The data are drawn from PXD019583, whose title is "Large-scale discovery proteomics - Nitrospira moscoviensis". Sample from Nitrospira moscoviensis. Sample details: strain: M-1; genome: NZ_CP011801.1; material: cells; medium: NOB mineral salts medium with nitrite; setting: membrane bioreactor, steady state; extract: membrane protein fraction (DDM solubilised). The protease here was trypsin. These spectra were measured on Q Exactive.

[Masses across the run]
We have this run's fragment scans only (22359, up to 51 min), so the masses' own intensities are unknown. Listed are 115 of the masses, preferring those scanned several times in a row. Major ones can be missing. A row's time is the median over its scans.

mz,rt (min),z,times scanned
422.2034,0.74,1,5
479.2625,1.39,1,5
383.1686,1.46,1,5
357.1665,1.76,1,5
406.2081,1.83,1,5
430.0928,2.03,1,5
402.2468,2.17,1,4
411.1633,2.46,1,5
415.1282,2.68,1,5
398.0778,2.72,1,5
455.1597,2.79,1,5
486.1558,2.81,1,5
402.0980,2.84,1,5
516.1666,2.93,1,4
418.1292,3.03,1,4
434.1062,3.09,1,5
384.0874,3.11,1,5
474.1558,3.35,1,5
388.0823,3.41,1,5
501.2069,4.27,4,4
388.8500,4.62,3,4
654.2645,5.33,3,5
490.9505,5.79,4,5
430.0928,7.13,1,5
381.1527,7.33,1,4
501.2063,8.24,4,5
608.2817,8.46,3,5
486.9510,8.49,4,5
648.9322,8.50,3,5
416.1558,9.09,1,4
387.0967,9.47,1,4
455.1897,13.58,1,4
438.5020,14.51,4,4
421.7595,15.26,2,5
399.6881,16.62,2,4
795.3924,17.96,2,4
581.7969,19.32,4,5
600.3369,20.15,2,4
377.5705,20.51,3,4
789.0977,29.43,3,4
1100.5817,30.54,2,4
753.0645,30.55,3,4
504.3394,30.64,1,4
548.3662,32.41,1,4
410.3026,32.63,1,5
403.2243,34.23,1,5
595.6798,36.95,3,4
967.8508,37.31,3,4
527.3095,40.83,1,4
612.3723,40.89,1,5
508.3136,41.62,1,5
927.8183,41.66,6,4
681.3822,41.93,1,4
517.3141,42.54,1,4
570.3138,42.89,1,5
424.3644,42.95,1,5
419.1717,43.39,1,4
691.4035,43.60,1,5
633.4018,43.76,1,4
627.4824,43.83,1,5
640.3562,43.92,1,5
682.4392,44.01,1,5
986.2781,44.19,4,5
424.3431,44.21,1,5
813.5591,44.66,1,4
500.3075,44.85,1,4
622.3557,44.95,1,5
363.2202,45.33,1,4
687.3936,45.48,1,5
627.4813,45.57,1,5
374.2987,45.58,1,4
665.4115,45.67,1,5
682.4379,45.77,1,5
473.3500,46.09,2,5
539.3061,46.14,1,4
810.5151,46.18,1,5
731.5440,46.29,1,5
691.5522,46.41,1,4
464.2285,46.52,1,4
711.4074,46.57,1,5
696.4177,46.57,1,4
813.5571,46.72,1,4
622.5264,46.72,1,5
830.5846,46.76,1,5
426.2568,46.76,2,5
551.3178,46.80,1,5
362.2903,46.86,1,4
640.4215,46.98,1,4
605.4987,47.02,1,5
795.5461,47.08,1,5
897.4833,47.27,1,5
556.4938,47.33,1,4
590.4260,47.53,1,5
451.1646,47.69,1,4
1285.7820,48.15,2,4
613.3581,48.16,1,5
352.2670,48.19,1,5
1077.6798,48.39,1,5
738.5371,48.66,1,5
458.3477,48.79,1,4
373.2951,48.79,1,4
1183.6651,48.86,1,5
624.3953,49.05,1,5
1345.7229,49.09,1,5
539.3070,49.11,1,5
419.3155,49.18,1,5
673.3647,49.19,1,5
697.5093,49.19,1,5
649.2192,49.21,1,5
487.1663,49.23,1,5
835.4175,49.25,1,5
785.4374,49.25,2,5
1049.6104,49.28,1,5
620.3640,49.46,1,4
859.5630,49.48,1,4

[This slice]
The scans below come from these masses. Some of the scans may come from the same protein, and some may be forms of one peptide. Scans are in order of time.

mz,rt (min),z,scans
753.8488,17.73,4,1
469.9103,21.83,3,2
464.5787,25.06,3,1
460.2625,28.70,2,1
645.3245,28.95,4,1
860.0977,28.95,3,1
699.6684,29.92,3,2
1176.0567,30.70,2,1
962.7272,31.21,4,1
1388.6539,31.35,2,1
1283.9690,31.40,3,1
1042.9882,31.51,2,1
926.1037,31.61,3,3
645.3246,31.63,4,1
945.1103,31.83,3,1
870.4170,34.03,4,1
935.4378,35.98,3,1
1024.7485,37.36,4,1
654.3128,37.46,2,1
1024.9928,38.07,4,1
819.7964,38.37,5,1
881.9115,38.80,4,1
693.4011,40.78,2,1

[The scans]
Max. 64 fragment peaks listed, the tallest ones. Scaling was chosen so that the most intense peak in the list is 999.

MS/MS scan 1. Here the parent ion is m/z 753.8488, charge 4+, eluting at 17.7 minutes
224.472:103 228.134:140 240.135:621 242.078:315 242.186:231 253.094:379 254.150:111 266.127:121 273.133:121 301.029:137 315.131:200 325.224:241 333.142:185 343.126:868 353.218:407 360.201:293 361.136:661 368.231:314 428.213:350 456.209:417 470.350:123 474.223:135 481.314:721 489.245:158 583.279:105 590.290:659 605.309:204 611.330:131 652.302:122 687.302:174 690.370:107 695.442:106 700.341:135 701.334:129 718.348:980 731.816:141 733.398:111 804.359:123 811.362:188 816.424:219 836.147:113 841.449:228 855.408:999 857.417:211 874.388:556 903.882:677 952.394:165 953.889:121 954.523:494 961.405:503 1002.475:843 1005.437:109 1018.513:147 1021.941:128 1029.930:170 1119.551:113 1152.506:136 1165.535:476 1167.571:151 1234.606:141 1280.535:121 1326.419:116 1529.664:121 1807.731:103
Peptide: DSGTIKPAAIHN[+0.9840]GEGTC[+57.0215]HYFHQTENAR (confidence 98%)
Peak labels: 855.408: y7, 718.348: y6, 343.126: b4-H2O, 1002.475: y8, 903.882: y15 2+, 361.136: b4, 590.290: y5, 240.135: PAA internal, 961.405: y16 2+, 954.523: b10, 1165.535: y9, 456.209: b5-H2O, 353.218: PAAI internal, 253.094: HN[+0.9840] internal, 428.213: y7 2+, 242.078: b3-H2O, 368.231: KPAA internal, 360.201: y3, 242.186: IK internal, 841.449: b9, 605.309: PAAIHN[+0.9840] internal, 315.131: ENA internal, 333.142: a4, 1029.930: y17 2+, 952.394: y16-H2O 2+, 489.245: y4, 731.816: y11 2+, 700.341: y6-H2O, 474.223: b5, 701.334: y6-NH3, 804.359: y21 3+, 266.127: HQ internal, 583.279: y9 2+

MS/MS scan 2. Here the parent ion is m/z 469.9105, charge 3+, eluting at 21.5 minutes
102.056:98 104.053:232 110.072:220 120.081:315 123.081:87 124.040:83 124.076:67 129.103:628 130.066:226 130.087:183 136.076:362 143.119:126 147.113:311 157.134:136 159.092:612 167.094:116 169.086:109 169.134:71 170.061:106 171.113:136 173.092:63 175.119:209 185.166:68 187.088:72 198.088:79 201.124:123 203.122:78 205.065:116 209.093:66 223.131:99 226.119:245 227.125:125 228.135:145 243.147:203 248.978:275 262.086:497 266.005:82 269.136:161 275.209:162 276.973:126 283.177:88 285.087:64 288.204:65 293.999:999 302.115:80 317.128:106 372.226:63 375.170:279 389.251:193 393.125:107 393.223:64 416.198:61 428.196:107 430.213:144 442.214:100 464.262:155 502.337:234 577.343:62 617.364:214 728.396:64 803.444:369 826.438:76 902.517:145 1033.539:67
Peptide: LGGM[+15.9949]MVWDLNKK (confidence 90%) or LGGMM[+15.9949]VWDLNKK (confidence 5%)
The site of the modification is ambiguous.
Peak labels (best match): 129.103: y1-H2O, 159.092: imm(W), 262.086: GGM[+15.9949] internal, 803.444: y6, 147.113: y1, 375.170: b4, 502.337: y4, 104.053: imm(M), 617.364: y5, 389.251: y3, 130.087: y1-NH3, 275.209: y2, 228.135: b3, 902.517: y7, 171.113: b2, 143.119: a2, 393.125: GGM[+15.9949]M internal, 442.214: b5-CH4SO, 393.223: y6-H2O 2+, 372.226: y3-NH3

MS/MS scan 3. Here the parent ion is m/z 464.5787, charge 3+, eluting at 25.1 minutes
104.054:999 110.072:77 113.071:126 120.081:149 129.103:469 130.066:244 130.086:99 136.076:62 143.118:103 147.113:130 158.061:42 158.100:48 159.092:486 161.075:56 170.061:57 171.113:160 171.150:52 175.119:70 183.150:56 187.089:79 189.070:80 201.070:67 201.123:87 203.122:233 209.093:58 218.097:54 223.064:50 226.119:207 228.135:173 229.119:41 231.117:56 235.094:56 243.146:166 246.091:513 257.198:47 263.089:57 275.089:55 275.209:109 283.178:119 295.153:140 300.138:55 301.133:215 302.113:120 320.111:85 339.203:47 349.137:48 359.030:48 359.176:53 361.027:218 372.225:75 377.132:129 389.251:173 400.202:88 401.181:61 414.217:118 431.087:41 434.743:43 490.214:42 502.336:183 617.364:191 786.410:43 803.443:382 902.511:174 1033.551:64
Compared with scan 2, the neutral mass is about 16.00 Da lighter. The peaks in common include that scan's b3, y1, y2, y3, y4, y5, y6 and y7. Shifted by that mass: scan 2's b4 to 359.176.
Peptide: LGGMMVWDLNKK (confidence 99%)
Peak labels: 104.054: imm(M), 246.091: GGM internal, 159.092: imm(W), 129.103: y1-H2O, 803.443: y6, 203.122: MV-CO internal, 617.364: y5, 502.336: y4, 902.511: y7, 228.135: b3, 389.251: y3, 243.146: NK internal, 171.113: b2, 147.113: y1, 377.132: GGMM internal, 302.113: WD internal, 275.209: y2, 143.118: a2, 130.086: y1-NH3, 201.123: DL-CO internal, 320.111: GMM internal, 189.070: GM internal, 372.225: y3-NH3, 1033.551: y8, 401.181: VWD internal, 263.089: MM internal, 231.117: MV internal, 235.094: MM-CO internal, 161.075: GM-CO internal, 359.176: b4, 257.198: y2-H2O, 786.410: y6-NH3, 490.214: b5, 229.119: DL internal

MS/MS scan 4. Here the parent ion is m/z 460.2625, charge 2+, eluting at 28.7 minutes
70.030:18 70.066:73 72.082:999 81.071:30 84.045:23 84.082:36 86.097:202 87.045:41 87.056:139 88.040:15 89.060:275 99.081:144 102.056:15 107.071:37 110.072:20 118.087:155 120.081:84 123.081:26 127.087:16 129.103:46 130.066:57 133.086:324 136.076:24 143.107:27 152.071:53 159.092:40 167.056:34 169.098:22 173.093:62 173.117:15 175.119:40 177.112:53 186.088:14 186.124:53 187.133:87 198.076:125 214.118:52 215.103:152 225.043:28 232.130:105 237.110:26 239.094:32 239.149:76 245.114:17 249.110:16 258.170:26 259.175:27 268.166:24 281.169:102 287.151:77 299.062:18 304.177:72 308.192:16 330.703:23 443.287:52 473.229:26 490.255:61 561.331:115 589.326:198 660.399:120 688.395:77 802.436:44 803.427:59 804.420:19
Peptide: FRWVVNV (confidence 95%)
Peak labels: 72.082: imm(V), 589.326: b4, 118.087: y1, 215.103: y2-NH3, 87.056: imm(N), 660.399: a5, 561.331: a4, 232.130: y2, 120.081: imm(F), 688.395: b5, 287.151: b2-NH3, 304.177: b2, 490.255: b3, 214.118: y2-H2O, 802.436: b6, 159.092: imm(W), 473.229: b3-NH3

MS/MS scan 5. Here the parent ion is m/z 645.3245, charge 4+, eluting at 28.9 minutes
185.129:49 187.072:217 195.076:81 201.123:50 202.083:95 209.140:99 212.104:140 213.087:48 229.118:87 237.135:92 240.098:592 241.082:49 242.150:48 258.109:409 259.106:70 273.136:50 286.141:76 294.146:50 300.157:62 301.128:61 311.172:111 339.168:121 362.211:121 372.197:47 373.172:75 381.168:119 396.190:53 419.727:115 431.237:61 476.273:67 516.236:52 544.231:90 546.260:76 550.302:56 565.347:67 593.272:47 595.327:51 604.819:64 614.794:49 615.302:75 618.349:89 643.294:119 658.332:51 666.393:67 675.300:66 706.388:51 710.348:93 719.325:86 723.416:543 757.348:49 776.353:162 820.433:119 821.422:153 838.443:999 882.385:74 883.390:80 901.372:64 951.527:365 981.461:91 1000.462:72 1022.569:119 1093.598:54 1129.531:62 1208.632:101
Peptide: EQVGWHYVNSGIDAALN[+0.9840]GTYRVK (confidence 90%)
Peak labels: 838.443: y7, 240.098: b2-H2O, 723.416: y6, 258.109: b2, 951.527: y8, 187.072: DA internal, 821.422: y7-NH3, 362.211: y6 2+, 339.168: b3-H2O, 381.168: GWH internal, 820.433: y7-H2O, 1022.569: y9, 419.727: y7 2+, 1208.632: y11, 202.083: NS internal, 981.461: b8-H2O, 544.231: GWHY internal, 229.118: ID internal, 719.325: b6-H2O, 883.390: b7-H2O M+1, 286.141: GID internal, 373.172: SGID internal, 882.385: b7-H2O, 259.106: NSG internal, 666.393: y5, 476.273: y8 2+, 565.347: y4, 604.819: y11 2+, 300.157: IDA internal, 301.128: HY internal, 1093.598: y10, 396.190: b4-H2O, 706.388: y6-NH3, 273.136: HY-CO internal, 201.123: ID-CO internal, 241.082: b2-NH3, 185.129: AL internal

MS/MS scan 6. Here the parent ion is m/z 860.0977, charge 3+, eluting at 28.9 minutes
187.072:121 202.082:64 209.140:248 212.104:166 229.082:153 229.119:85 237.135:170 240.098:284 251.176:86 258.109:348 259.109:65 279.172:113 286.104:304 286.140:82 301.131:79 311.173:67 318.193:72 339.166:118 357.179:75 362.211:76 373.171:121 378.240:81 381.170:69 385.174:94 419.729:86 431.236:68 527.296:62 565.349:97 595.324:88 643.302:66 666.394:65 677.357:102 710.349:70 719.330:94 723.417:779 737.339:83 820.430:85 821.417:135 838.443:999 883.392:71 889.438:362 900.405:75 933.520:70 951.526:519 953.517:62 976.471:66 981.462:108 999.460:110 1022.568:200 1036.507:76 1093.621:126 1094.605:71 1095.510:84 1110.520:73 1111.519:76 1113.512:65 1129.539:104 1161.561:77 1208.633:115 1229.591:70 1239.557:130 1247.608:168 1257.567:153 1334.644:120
Same neutral mass as scan 5, in a different charge state and at about the same time. The peaks in common include scan 5's y5, y6, y6 2+, y7, y7 2+, y8, y9 and y11.
Peptide: EQVGWHYVNSGIDAALN[+0.9840]GTYRVK (confidence 99%)
Peak labels: 838.443: y7, 723.417: y6, 951.526: y8, 258.109: b2, 240.098: b2-H2O, 1022.568: y9, 1257.567: b11, 821.417: y7-NH3, 1239.557: b11-H2O, 373.171: SGID internal, 187.072: DA internal, 339.166: b3-H2O, 1208.633: y11, 999.460: b8, 981.462: b8-H2O, 565.349: y4, 719.330: b6-H2O, 419.729: y7 2+, 229.119: ID internal, 820.430: y7-H2O, 1095.510: b9-H2O, 737.339: b6, 286.140: GID internal, 301.131: HY internal, 362.211: y6 2+, 900.405: b7, 357.179: b3, 933.520: y8-H2O, 381.170: GWH internal, 666.394: y5, 1113.512: b9, 202.082: NS internal

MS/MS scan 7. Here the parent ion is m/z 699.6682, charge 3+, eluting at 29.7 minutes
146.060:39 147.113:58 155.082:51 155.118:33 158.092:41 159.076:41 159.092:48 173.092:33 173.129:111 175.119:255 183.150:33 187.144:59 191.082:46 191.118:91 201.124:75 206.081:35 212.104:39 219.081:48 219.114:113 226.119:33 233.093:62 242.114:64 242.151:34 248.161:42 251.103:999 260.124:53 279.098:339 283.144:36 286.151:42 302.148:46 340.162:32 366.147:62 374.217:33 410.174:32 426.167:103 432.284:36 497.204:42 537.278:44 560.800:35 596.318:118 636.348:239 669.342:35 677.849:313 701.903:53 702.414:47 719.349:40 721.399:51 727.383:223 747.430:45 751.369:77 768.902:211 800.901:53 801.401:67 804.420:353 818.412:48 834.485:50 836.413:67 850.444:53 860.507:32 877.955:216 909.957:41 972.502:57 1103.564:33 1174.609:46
Peptide: DYFAM[+15.9949]VYANRVDVYAQR (confidence 99%)
Peak labels: 251.103: a2, 804.420: y14-CH4SO 2+, 279.098: b2, 677.849: y11 2+, 175.119: y1, 636.348: y5, 727.383: y12 2+, 877.955: y15-CH4SO 2+, 768.902: y13-CH4SO 2+, 596.318: y10 2+, 219.114: FA internal, 426.167: b3, 191.118: FA-CO internal, 751.369: y6, 836.413: y14 2+, 801.401: y13 2+ M+1, 366.147: FAM[+15.9949] internal, 800.901: y13 2+, 850.444: y7, 219.081: AM[+15.9949] internal, 1174.609: y10-NH3, 537.278: y4, 286.151: y2-NH3, 497.204: b4, 909.957: y15 2+, 158.092: y1-NH3, 560.800: y9 2+, 669.342: y11-NH3 2+, 1103.564: y9-NH3, 374.217: y3, 410.174: M[+15.9949]VY internal

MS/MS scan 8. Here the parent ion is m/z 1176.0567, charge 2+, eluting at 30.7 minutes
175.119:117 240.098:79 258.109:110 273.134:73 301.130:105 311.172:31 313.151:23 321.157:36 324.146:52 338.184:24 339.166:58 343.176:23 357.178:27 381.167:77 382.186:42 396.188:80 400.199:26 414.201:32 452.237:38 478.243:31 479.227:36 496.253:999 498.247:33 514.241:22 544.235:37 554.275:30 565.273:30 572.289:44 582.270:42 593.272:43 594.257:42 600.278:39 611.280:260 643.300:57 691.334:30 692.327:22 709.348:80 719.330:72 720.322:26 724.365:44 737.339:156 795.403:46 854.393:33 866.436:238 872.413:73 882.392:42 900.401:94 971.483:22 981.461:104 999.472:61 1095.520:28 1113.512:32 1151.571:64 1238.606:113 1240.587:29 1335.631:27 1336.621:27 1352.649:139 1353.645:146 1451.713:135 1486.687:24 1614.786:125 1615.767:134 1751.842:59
Relative to scan 5, the neutral mass is about 227.17 Da lighter. The peaks in common include scan 5's b2. Shifted by that mass: that scan's y4 to 338.184 (y2 here), y6 to 496.253 (y4 here), y7 to 611.280 (y5 here), y8 to 724.365 (y6 here), y9 to 795.403 (y7 here).
Peptide: EQVGWHYVNSGIDAALN[+0.9840]GTYR (confidence 99%)
Peak labels: 496.253: y4, 611.280: y5, 866.436: y8, 737.339: b6, 1353.645: y13 M+1, 1352.649: y13, 1451.713: y14, 1614.786: y15, 175.119: y1, 1238.606: y12, 258.109: b2, 301.130: HY internal, 981.461: y9, 900.401: b7, 709.348: a6, 396.188: b4-H2O, 240.098: b2-H2O, 381.167: GWH internal, 273.134: HY-CO internal, 872.413: a7, 719.330: b6-H2O, 1151.571: y11, 999.472: b8, 1751.842: y16, 339.166: b3-H2O, 324.146: WH internal, 795.403: y7, 724.365: y6, 572.289: a5, 593.272: y5-H2O, 582.270: b5-H2O, 594.257: y5-NH3, 882.392: b7-H2O, 600.278: b5, 544.235: GWHY internal, 321.157: y2-NH3, 479.227: y4-NH3, 1113.512: b9, 414.201: b4, 478.243: y4-H2O, 357.178: b3, 1335.631: y13-NH3, 400.199: HYV internal, 338.184: y2, 343.176: VGW internal, 971.483: a8, 514.241: HYVN internal

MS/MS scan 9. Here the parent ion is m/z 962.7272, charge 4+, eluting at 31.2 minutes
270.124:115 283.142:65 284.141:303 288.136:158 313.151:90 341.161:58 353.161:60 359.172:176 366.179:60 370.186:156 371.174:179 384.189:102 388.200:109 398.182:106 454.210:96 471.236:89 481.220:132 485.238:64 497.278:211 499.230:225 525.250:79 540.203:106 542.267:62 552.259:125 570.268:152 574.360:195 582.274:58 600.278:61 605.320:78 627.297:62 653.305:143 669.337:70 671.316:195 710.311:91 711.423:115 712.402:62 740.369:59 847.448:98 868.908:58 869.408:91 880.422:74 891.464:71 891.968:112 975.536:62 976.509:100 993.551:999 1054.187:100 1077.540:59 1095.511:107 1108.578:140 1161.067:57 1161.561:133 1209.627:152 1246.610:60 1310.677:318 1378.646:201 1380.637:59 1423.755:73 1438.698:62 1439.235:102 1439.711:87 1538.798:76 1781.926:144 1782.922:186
Peptide: AGTWTATPWSGAGLAVHTGEDPFNITTDPNAHGKEIK (confidence 45%) or AGTWTATPWSGAGIAVHTGEDPFNITTDPNAHGKEIK (confidence 45%)
The sequence fits with Ile and with Leu.
Peak labels (best match): 993.551: y9, 1310.677: y12, 284.141: PW internal, 499.230: b5-H2O, 497.278: y9 2+, 574.360: y5, 671.316: b7-H2O, 1782.922: y16 M+1, 371.174: PWS internal, 359.172: WTA internal, 288.136: TW internal, 570.268: b6-H2O, 1209.627: y11, 1781.926: y16, 1108.578: y10, 1161.561: y21 2+ M+1, 711.423: y6, 270.124: TW-H2O internal, 891.968: y16 2+ M+1, 398.182: b4-H2O, 605.320: y11 2+, 1423.755: y13, 891.464: y16 2+, 283.142: PNA internal, 975.536: y9-H2O, 353.161: PWS-H2O internal, 341.161: WTA-H2O internal, 1161.067: y21 2+

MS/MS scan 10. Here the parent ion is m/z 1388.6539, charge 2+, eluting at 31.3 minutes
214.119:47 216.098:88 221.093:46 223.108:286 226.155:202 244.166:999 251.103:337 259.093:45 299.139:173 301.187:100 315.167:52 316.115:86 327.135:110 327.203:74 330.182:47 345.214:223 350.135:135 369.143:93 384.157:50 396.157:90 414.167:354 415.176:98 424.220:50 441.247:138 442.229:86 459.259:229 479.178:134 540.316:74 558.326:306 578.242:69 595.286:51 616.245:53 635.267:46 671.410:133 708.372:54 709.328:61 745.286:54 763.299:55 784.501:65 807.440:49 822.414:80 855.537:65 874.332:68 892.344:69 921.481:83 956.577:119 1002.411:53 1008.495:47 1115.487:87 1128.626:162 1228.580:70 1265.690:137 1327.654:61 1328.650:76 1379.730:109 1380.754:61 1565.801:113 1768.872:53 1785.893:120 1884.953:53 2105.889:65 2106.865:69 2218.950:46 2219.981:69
Peptide: SYYYGEEVGYWNHGDTALIVNTPK (confidence 99%)
Peak labels: 244.166: y2, 414.167: b3, 251.103: b2, 558.326: y5, 223.108: a2, 459.259: y4, 345.214: y3, 226.155: y2-H2O, 299.139: YY-CO internal, 1128.626: y11, 441.247: y4-H2O, 1265.690: y12, 350.135: YGE internal, 479.178: YGEE internal, 671.410: y6, 1785.893: y16, 956.577: y9, 1565.801: y14, 327.135: YY internal, 1379.730: y13, 396.157: b3-H2O, 216.098: NT internal, 316.115: GEE internal, 442.229: y4-NH3, 327.203: y3-H2O, 540.316: y5-H2O, 892.344: b7, 874.332: b7-H2O, 855.537: y8, 2105.889: b18, 784.501: y7, 763.299: b6, 745.286: b6-H2O, 1768.872: y16-NH3, 616.245: b5-H2O, 1884.953: y17, 315.167: VNT internal, 384.157: YYG internal, 214.119: VN internal, 2218.950: b19, 221.093: YG internal, 259.093: EE internal

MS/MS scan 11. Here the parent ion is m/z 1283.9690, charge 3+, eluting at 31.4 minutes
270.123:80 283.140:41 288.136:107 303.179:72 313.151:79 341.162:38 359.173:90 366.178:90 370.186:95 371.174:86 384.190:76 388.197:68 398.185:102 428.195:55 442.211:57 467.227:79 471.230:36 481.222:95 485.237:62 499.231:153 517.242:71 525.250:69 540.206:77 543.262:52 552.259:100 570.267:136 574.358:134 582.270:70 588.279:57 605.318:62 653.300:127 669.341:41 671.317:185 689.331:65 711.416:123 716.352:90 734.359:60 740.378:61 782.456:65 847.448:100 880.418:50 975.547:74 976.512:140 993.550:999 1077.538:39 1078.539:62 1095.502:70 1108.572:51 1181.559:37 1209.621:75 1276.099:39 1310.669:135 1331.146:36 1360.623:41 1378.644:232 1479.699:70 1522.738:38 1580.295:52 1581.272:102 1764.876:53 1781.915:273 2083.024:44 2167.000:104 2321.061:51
Peptide: AGTWTATPWSGAGLAVHTGEDPFNITTDPNAHGKEIK picked at isotope +2 (confidence 45%) or AGTWTATPWSGAGIAVHTGEDPFNITTDPNAHGKEIK picked at isotope +2 (confidence 45%)
The sequence fits with Ile and with Leu.
Peak labels (best match): 993.550: y9, 1781.915: y16, 671.317: b7-H2O, 499.231: b5-H2O, 976.512: y9-NH3, 570.267: b6-H2O, 1310.669: y12, 574.358: y5, 711.416: y6, 288.136: TW internal, 2167.000: y20-NH3, 398.185: b4-H2O, 359.173: WTA internal, 371.174: PWS internal, 270.123: TW-H2O internal, 1209.621: y11, 975.547: y9-H2O, 517.242: b5, 782.456: y7, 689.331: b7, 605.318: y11 2+, 588.279: b6, 428.195: PWSG internal, 1764.876: y16-NH3, 1580.295: y30 2+, 1108.572: y10, 2083.024: y19, 283.140: PNA internal, 1522.738: y29-H2O 2+, 341.162: WTA-H2O internal, 1331.146: y25 2+

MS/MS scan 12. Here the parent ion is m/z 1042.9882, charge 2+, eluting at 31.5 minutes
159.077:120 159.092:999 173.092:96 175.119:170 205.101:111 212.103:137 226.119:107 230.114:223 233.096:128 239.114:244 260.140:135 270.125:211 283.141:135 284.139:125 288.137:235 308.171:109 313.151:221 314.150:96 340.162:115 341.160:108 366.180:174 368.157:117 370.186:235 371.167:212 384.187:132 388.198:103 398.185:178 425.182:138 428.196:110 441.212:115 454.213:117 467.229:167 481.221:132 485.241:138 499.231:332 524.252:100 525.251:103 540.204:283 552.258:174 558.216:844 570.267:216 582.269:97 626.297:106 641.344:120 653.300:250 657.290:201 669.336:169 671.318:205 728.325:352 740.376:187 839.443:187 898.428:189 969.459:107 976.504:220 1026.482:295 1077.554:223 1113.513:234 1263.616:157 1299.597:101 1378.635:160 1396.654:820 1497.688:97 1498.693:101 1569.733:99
Peptide: AGTWTATPWSGAGLAVHTGED (confidence 50%) or AGTWTATPWSGAGIAVHTGED (confidence 50%)
The sequence fits with Ile and with Leu.
Peak labels (best match): 159.092: imm(W), 558.216: y5, 1396.654: y14, 728.325: y7, 499.231: b5-H2O, 1026.482: y11, 540.204: y5-H2O, 239.114: HT internal, 288.137: TW internal, 1113.513: y12, 230.114: b3, 570.267: b6-H2O, 270.125: TW-H2O internal, 671.318: b7-H2O, 657.290: y6, 898.428: y9, 398.185: b4-H2O, 1378.635: y14-H2O, 485.241: y10 2+, 212.103: b3-H2O, 260.140: TW-CO internal, 284.139: PW internal, 159.077: GT internal, 428.196: PWSG internal, 308.171: AVH internal, 969.459: y10, 1299.597: y13, 1498.693: y15 M+1, 1497.688: y15, 173.092: TA internal

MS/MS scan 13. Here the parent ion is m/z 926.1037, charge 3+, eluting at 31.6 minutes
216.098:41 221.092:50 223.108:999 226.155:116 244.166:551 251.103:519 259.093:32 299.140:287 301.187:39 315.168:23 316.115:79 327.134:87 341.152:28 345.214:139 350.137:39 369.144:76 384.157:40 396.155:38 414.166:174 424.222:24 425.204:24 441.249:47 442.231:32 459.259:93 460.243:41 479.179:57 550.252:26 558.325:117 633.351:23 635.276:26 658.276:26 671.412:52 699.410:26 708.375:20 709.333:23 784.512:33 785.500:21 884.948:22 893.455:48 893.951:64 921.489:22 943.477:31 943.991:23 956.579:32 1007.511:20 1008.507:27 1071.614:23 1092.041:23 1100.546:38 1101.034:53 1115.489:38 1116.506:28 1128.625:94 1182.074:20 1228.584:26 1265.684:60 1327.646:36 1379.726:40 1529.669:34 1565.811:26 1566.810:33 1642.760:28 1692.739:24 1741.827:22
The same neutral mass as scan 10, in a different charge state and at about the same time. The peaks in common include scan 10's y4, y5, y6, y9, y11, y12, y13 and y14.
Peptide: SYYYGEEVGYWNHGDTALIVNTPK (confidence 99%)
Peak labels: 223.108: a2, 244.166: y2, 251.103: b2, 299.140: YY-CO internal, 414.166: b3, 345.214: y3, 558.325: y5, 226.155: y2-H2O, 1128.625: y11, 459.259: y4, 327.134: YY internal, 316.115: GEE internal, 893.951: y16 2+ M+1, 1265.684: y12, 479.179: YGEE internal, 671.412: y6, 221.092: YG internal, 893.455: y16 2+, 441.249: y4-H2O, 216.098: NT internal, 1379.726: y13, 384.157: YYG internal, 350.137: YGE internal, 396.155: b3-H2O, 1100.546: y20 2+, 1566.810: y14 M+1, 259.093: EE internal, 956.579: y9, 442.231: y4-NH3, 1565.811: y14, 1071.614: y10, 315.168: VNT internal, 1092.041: y20-NH3 2+, 633.351: y12 2+, 884.948: y16-NH3 2+, 1182.074: y21 2+, 1007.511: y18 2+

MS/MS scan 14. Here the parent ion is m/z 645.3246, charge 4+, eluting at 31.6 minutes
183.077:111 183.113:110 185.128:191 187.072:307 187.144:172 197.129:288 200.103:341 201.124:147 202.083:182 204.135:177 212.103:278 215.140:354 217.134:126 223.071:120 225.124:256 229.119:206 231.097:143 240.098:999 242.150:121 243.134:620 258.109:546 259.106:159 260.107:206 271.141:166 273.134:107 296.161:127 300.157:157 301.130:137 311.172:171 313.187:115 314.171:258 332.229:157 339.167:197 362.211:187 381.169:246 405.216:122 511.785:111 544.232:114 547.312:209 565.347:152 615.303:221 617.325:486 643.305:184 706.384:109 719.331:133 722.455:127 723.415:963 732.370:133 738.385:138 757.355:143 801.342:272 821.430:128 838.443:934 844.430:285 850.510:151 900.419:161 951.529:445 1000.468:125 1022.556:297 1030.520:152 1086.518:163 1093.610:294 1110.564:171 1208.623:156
The same precursor as scan 5, but 3 min later. Recurring here: that scan's y4, y6, y6 2+, y7, y8, y9, y10 and y11.
Peptide: EQVGWHYVNSGIDAALN[+0.9840]GTYRVK (confidence 90%)
Peak labels: 240.098: b2-H2O, 723.415: y6, 838.443: y7, 258.109: b2, 951.529: y8, 1022.556: y9, 1093.610: y10, 381.169: GWH internal, 339.167: b3-H2O, 362.211: y6 2+, 259.106: NSG internal, 300.157: IDA internal, 1208.623: y11, 565.347: y4, 719.331: b6-H2O, 544.232: GWHY internal, 511.785: y9 2+, 706.384: y6-NH3

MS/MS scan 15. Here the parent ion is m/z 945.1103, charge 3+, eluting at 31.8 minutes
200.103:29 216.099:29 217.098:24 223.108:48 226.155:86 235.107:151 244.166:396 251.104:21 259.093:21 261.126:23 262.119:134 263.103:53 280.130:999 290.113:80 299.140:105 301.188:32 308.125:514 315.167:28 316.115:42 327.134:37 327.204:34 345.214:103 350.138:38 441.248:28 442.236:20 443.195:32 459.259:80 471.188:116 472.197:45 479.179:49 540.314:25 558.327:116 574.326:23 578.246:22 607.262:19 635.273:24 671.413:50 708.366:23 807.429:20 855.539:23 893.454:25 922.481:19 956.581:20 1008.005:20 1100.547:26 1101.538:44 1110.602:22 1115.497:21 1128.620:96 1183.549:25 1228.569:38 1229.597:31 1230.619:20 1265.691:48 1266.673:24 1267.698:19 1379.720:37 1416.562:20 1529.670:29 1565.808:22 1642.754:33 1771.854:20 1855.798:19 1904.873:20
Against scan 10, the neutral mass is about 57.02 Da heavier. The peaks in common include scan 10's y5, y6, y8, y9, y11, y12, y13 and y14. Shifted by that mass: scan 10's b2 to 308.125, b3 to 471.188.
Peptide: [+57.0215]-SYYYGEEVGYWNHGDTALIVNTPK (confidence 75%) or another sequence or form (confidence 25%)
Peak labels: 280.130: a2, 308.125: b2, 244.166: y2, 471.188: b3, 558.327: y5, 299.140: YY-CO internal, 345.214: y3, 1128.620: y11, 226.155: y2-H2O, 290.113: b2-H2O, 459.259: y4, 671.413: y6, 479.179: YGEE internal, 1265.691: y12, 316.115: GEE internal, 350.138: YGE internal, 1379.720: y13, 327.134: YY internal, 327.204: y3-H2O, 443.195: a3, 216.099: NT internal, 441.248: y4-H2O, 315.167: VNT internal, 1100.547: y20 2+, 893.454: y16 2+, 540.314: y5-H2O, 855.539: y8, 1565.808: y14, 259.093: EE internal, 956.581: y9, 442.236: y4-NH3

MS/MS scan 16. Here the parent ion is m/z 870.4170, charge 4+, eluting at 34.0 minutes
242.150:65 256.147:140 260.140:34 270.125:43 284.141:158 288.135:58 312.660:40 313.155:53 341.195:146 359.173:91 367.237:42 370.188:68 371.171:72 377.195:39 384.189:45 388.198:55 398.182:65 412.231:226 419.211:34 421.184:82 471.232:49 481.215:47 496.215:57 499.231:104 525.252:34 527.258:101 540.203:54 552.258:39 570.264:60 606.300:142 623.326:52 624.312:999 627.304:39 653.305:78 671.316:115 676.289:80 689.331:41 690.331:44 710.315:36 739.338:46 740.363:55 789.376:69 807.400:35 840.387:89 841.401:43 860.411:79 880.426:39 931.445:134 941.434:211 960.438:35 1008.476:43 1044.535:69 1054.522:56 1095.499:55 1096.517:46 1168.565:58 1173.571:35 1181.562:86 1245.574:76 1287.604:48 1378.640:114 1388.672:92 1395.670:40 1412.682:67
Peptide: AGTWTATPWSGAGLAVHTGEDPFNITTDPN[+0.9840]AHGK (confidence 45%) or AGTWTATPWSGAGIAVHTGEDPFNITTDPN[+0.9840]AHGK (confidence 45%)
The sequence fits with Ile and with Leu.
Peak labels (best match): 624.312: y6, 412.231: y4, 941.434: y9, 284.141: PW internal, 341.195: y3, 256.147: PW-CO internal, 671.316: b7-H2O, 499.231: b5-H2O, 527.258: y5, 359.173: WTA internal, 840.387: y8, 421.184: PN[+0.9840]AH internal, 1245.574: y25-NH3 2+, 371.171: PWS internal, 1412.682: y13, 398.182: b4-H2O, 242.150: AGL internal, 570.264: b6-H2O, 288.135: TW internal, 1168.565: y11, 1054.522: y10, 739.338: y7, 270.125: TW-H2O internal, 689.331: b7, 312.660: y6 2+, 1395.670: y27 2+, 260.140: TW-CO internal

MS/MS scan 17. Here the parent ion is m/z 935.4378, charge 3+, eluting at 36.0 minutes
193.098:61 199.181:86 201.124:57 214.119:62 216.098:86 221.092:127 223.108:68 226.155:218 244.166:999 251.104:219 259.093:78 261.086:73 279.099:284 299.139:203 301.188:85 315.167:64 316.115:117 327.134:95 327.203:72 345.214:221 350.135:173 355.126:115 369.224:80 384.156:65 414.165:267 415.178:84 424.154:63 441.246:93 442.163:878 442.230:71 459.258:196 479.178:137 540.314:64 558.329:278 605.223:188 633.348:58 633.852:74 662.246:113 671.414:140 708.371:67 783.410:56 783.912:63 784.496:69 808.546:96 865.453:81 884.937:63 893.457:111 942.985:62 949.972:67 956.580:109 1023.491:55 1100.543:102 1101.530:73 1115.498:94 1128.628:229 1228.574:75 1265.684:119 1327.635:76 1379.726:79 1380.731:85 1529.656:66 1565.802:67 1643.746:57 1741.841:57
Relative to scan 10, this peptide measures about 28.00 Da heavier. Shared peaks include that scan's y5, y6, y7, y9, y11, y12, y13 and y14. Moved by the same mass: scan 10's b2 to 279.099, b3 to 442.163.
Peptide: [+27.9949]-SYYYGEEVGYWNHGDTALIVNTPK (confidence 90%)
Peak labels: 244.166: y2, 442.163: b3, 279.099: b2, 558.329: y5, 414.165: a3, 1128.628: y11, 345.214: y3, 251.104: a2, 226.155: y2-H2O, 299.139: YY-CO internal, 459.258: y4, 605.223: b4, 350.135: YGE internal, 671.414: y6, 479.178: YGEE internal, 221.092: YG internal, 1265.684: y12, 316.115: GEE internal, 662.246: b5, 893.457: y16 2+, 956.580: y9, 1100.543: y20 2+, 327.134: YY internal, 441.246: y4-H2O, 216.098: NT internal, 1380.731: y13 M+1, 1379.726: y13, 259.093: EE internal, 633.852: y12 2+ M+1, 261.086: b2-H2O, 327.203: y3-H2O, 442.230: y4-NH3, 784.496: y7, 1565.802: y14, 384.156: YYG internal, 315.167: VNT internal, 540.314: y5-H2O, 424.154: b3-H2O, 783.912: y14 2+ M+1, 884.937: y16-NH3 2+, 942.985: y17 2+, 214.119: VN internal, 193.098: YG-CO internal, 633.348: y12 2+, 783.410: y14 2+

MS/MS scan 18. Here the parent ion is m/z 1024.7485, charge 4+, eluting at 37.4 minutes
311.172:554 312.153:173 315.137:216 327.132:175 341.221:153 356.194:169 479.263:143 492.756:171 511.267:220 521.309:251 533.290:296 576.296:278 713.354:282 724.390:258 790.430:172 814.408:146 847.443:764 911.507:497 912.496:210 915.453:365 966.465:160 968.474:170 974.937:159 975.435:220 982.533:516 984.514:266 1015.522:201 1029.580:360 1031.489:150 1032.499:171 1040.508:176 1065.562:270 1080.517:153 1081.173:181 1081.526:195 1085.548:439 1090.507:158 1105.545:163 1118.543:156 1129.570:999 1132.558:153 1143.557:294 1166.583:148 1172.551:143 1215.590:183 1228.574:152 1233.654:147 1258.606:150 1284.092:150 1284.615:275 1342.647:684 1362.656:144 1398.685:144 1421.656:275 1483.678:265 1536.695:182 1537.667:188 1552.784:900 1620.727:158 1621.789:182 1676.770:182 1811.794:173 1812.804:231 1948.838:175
Peptide: LLNGREIDAM[+15.9949]PVWQMYLVHFQDYDLDTTHQIC[+57.0215]R picked at isotope +2 (confidence 80%) or another sequence or form (confidence 20%)
Peak labels: 1129.570: b10, 982.533: b9, 911.507: b8, 915.453: y7, 1143.557: y9, 713.354: y5, 576.296: y4, 1421.656: y11, 1812.804: y14 M+1, 511.267: PVWQ internal, 975.435: y15 2+ M+1, 1215.590: b20 2+, 1621.789: b14-H2O, 1536.695: y12, 1948.838: y15, 1811.794: y14, 974.937: y15 2+, 341.221: b3, 1258.606: y10, 814.408: y6

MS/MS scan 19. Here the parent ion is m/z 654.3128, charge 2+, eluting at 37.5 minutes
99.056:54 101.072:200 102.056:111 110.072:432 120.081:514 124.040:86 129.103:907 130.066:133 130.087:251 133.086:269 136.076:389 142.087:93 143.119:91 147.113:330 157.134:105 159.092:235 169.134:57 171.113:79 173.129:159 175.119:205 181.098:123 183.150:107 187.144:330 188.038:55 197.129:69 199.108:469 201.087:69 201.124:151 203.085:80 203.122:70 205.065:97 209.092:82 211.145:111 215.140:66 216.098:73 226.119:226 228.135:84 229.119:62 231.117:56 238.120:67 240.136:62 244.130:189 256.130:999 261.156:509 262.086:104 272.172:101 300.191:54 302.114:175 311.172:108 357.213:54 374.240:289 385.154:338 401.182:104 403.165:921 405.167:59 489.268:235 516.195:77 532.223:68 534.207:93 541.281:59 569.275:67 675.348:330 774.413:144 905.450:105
Peptide: [+27.9949]-LGGM[+15.9949]MVWDLNK (confidence 90%)
Peak labels: 256.130: b3, 403.165: b4, 129.103: y1-H2O, 261.156: y2, 199.108: b2, 385.154: b4-H2O, 147.113: y1, 675.348: y5, 374.240: y3, 130.087: y1-NH3, 489.268: y4, 159.092: imm(W), 244.130: y2-NH3, 302.114: WD internal, 201.124: DL-CO internal, 774.413: y6, 181.098: b2-H2O, 905.450: y7, 401.182: VWD internal, 262.086: GGM[+15.9949] internal, 205.065: GM[+15.9949] internal, 142.087: b1, 534.207: b5, 228.135: a3, 171.113: a2, 516.195: b5-H2O, 203.122: MV-CO internal, 532.223: MVWD internal, 238.120: b3-H2O, 569.275: b6-CH4SO, 229.119: DL internal, 231.117: MV internal, 357.213: y3-NH3

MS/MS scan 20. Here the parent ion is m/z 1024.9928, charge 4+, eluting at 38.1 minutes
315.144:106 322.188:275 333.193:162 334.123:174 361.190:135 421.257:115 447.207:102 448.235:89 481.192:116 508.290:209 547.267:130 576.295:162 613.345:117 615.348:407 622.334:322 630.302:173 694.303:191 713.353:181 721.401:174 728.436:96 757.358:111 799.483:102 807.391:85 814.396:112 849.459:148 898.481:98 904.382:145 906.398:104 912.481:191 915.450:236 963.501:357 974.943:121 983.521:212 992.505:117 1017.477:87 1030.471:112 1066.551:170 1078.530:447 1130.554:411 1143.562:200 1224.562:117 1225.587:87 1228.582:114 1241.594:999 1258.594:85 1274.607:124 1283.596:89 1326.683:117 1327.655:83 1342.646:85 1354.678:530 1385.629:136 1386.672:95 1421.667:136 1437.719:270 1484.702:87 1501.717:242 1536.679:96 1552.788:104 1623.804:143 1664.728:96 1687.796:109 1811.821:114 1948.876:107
Peptide: LLN[+0.9840]GREIDAM[+15.9949]PVWQMYLVHFQDYDLDTTHQIC[+57.0215]R picked at isotope +2 (confidence 90%)
Peak labels: 1130.554: b10, 915.450: y7, 983.521: b9, 1143.562: y9, 912.481: b8, 713.353: y5, 1066.551: b10-CH4SO, 576.295: y4, 1623.804: b14-NH3, 1421.667: y11, 974.943: y15 2+, 1326.683: b12, 1811.821: y14, 814.396: y6, 1030.471: y8, 1948.876: y15, 906.398: y14 2+, 1664.728: y13, 1536.679: y12, 1283.596: y20-NH3 2+, 448.235: y3, 1258.594: y10

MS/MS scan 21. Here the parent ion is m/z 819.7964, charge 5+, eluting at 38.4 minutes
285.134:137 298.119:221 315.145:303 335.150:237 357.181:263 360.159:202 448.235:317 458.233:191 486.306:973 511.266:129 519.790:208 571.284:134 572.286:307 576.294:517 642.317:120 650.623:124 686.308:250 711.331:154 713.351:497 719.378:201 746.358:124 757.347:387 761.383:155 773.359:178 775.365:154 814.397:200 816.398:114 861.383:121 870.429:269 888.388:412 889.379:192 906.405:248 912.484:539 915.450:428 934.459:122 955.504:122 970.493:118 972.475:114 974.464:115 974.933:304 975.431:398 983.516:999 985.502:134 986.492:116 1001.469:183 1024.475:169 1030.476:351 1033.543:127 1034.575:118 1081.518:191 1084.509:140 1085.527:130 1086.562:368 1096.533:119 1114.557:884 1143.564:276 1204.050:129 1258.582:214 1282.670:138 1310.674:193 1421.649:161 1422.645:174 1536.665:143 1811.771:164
Peptide: LLN[+0.9840]GREIDAMPVWQM[+15.9949]YLVHFQDYDLDTTHQIC[+57.0215]R (confidence 85%) or another sequence or form (confidence 15%)
Peak labels: 983.516: b9, 1114.557: b10, 912.484: b8, 576.294: y4, 713.351: y5, 915.450: y7, 975.431: y15 2+ M+1, 1086.562: a10, 1030.476: y8, 448.235: y3, 572.286: y9 2+, 974.933: y15 2+, 315.145: WQ internal, 1143.564: y9, 357.181: y5 2+, 906.405: y14 2+, 335.150: y2, 1258.582: y10, 814.397: y6, 1310.674: b12, 458.233: y7 2+, 1422.645: y11 M+1, 1024.475: y16 2+, 1421.649: y11, 775.365: y18 3+, 711.331: y11 2+, 1536.665: y12, 285.134: HF internal, 511.266: PVWQ internal, 1096.533: b10-H2O, 816.398: prec-NH3 5+

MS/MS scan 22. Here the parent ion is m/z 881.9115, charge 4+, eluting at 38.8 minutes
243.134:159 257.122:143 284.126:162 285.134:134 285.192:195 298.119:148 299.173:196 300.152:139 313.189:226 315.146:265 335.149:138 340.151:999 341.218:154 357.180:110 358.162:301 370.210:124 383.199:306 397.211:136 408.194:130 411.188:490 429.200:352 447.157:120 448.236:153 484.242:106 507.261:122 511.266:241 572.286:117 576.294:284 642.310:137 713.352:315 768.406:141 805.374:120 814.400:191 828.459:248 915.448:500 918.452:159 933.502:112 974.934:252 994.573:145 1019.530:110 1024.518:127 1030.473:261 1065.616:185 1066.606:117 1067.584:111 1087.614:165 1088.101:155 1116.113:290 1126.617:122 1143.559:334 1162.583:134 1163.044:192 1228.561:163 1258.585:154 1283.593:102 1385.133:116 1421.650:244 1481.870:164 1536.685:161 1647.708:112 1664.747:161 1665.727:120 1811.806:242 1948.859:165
Relative to scan 21, the neutral mass is about 570.33 Da lighter. Recurring here: scan 21's y7, y8, y9, y9 2+, y10, y11, y12 and y15 2+.
Peptide: EIDAMPVWQMYLVHFQDYDLDTTHQIC[+57.0215]R (confidence 99%)
Peak labels: 340.151: b3-H2O, 915.448: y7, 411.188: b4-H2O, 429.200: b4, 1143.559: y9, 713.352: y5, 358.162: b3, 576.294: y4, 315.146: WQ internal, 1030.473: y8, 974.934: y15 2+, 1421.650: y11, 1811.806: y14, 511.266: PVWQ internal, 814.400: y6, 1948.859: y15, 1536.685: y12, 1664.747: y13, 243.134: b2, 1258.585: y10, 448.236: y3, 335.149: y2, 642.310: PVWQM internal, 285.134: HF internal, 408.194: MYL internal, 507.261: MYLV internal, 805.374: PVWQMY internal, 572.286: y9 2+, 1385.133: y21 2+, 1647.708: y13-NH3, 357.180: y5 2+

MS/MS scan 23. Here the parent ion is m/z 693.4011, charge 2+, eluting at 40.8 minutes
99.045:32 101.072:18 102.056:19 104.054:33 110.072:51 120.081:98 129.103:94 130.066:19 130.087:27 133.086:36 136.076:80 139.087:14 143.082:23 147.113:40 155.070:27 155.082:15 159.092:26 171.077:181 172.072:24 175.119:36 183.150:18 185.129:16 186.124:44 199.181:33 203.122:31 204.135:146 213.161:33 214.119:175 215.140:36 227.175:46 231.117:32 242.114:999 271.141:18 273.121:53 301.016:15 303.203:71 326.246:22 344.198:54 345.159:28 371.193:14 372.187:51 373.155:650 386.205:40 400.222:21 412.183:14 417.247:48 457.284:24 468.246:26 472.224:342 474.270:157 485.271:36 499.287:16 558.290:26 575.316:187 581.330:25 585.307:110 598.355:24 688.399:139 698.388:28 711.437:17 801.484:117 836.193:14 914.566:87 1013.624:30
Peptide: [+27.9949]-AAAMVLIITGNVGK (confidence 90%)
Peak labels: 242.114: b3, 373.155: b4, 472.224: b5, 575.316: y6, 171.077: b2, 214.119: a3, 474.270: y5, 204.135: y2, 688.399: y7, 801.484: y8, 585.307: b6, 129.103: y1-H2O, 914.566: y9, 303.203: y3, 273.121: TGN internal, 372.187: TGNV internal, 417.247: y4, 227.175: LI internal, 186.124: y2-H2O, 386.205: ITGN internal, 147.113: y1, 215.140: IT internal, 104.054: imm(M), 213.161: VL internal, 199.181: LI-CO internal, 231.117: MV internal, 203.122: MV-CO internal, 345.159: a4, 698.388: b7, 130.087: y1-NH3, 558.290: y6-NH3, 172.072: GN internal, 457.284: MVLI internal, 143.082: a2, 326.246: VLI internal, 400.222: y4-NH3, 271.141: GNV internal

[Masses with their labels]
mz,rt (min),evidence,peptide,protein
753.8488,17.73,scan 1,DSGTIKPAAIHN[+0.9840]GEGTC[+57.0215]HYFHQTENAR,"Putative Nitrite oxidoreductase, alpha subunit (A0A0K2GJY5)"
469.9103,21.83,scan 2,LGGM[+15.9949]MVWDLNKK (site uncertain),"Putative Nitrite oxidoreductase, alpha subunit (A0A0K2GJY5)"
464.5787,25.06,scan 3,LGGMMVWDLNKK,"Putative Nitrite oxidoreductase, alpha subunit (A0A0K2GJY5)"
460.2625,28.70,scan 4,FRWVVNV,"Putative Nitrite oxidoreductase, alpha subunit (A0A0K2GJY5)"
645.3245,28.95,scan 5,EQVGWHYVNSGIDAALN[+0.9840]GTYRVK,"Putative Nitrite oxidoreductase, alpha subunit (A0A0K2GJY5)"
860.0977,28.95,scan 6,EQVGWHYVNSGIDAALN[+0.9840]GTYRVK,"Putative Nitrite oxidoreductase, alpha subunit (A0A0K2GJY5)"
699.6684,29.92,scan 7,DYFAM[+15.9949]VYANRVDVYAQR,"Putative Nitrite oxidoreductase, alpha subunit (A0A0K2GJY5)"
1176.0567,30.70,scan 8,EQVGWHYVNSGIDAALN[+0.9840]GTYR,"Putative Nitrite oxidoreductase, alpha subunit (A0A0K2GJY5)"
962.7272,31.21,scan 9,AGTWTATPWSGAGLAVHTGEDPFNITTDPNAHGKEIK (I or L uncertain),"Putative Nitrite oxidoreductase, alpha subunit (A0A0K2GJY5)"
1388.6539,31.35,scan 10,SYYYGEEVGYWNHGDTALIVNTPK,"Putative Nitrite oxidoreductase, alpha subunit (A0A0K2GJY5)"
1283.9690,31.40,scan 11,AGTWTATPWSGAGLAVHTGEDPFNITTDPNAHGKEIK picked at isotope +2 (I or L uncertain),"Putative Nitrite oxidoreductase, alpha subunit (A0A0K2GJY5)"
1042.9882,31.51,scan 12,AGTWTATPWSGAGLAVHTGED (I or L uncertain),"Putative Nitrite oxidoreductase, alpha subunit (A0A0K2GJY5)"
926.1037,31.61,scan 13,SYYYGEEVGYWNHGDTALIVNTPK,"Putative Nitrite oxidoreductase, alpha subunit (A0A0K2GJY5)"
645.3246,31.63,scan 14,EQVGWHYVNSGIDAALN[+0.9840]GTYRVK,"Putative Nitrite oxidoreductase, alpha subunit (A0A0K2GJY5)"
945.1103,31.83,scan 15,[+57.0215]-SYYYGEEVGYWNHGDTALIVNTPK (uncertain),"Putative Nitrite oxidoreductase, alpha subunit (A0A0K2GJY5), if the peptide is right"
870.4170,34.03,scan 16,AGTWTATPWSGAGLAVHTGEDPFNITTDPN[+0.9840]AHGK (I or L uncertain),"Putative Nitrite oxidoreductase, alpha subunit (A0A0K2GJY5)"
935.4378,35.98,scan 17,[+27.9949]-SYYYGEEVGYWNHGDTALIVNTPK,"Putative Nitrite oxidoreductase, alpha subunit (A0A0K2GJY5)"
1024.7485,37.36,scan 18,LLNGREIDAM[+15.9949]PVWQMYLVHFQDYDLDTTHQIC[+57.0215]R picked at isotope +2 (uncertain),"Putative Nitrite oxidoreductase, alpha subunit (A0A0K2GJY5), if the peptide is right"
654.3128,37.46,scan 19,[+27.9949]-LGGM[+15.9949]MVWDLNK,"Putative Nitrite oxidoreductase, alpha subunit (A0A0K2GJY5)"
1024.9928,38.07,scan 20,LLN[+0.9840]GREIDAM[+15.9949]PVWQMYLVHFQDYDLDTTHQIC[+57.0215]R picked at isotope +2,"Putative Nitrite oxidoreductase, alpha subunit (A0A0K2GJY5)"
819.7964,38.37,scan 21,LLN[+0.9840]GREIDAMPVWQM[+15.9949]YLVHFQDYDLDTTHQIC[+57.0215]R,"Putative Nitrite oxidoreductase, alpha subunit (A0A0K2GJY5)"
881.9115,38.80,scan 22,EIDAMPVWQMYLVHFQDYDLDTTHQIC[+57.0215]R,"Putative Nitrite oxidoreductase, alpha subunit (A0A0K2GJY5)"
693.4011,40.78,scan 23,[+27.9949]-AAAMVLIITGNVGK,"Putative Nitrite oxidoreductase, alpha subunit (A0A0K2GJY5)"

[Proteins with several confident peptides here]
- Scans 1, 2, 3, 4, 5, 6, 7, 8, 9, 10, 11, 12, 13, 14, 16, 17, 19, 20, 21, 22 and 23: 14 peptides of Putative Nitrite oxidoreductase, alpha subunit (NITMOv2_4538, A0A0K2GJY5). These scans cover residues 429-440, 448-503, 515-555, 569-605, 608-631, 649-655 and 756-772 of its 1145 residues. Scans 15 and 18 may belong here too.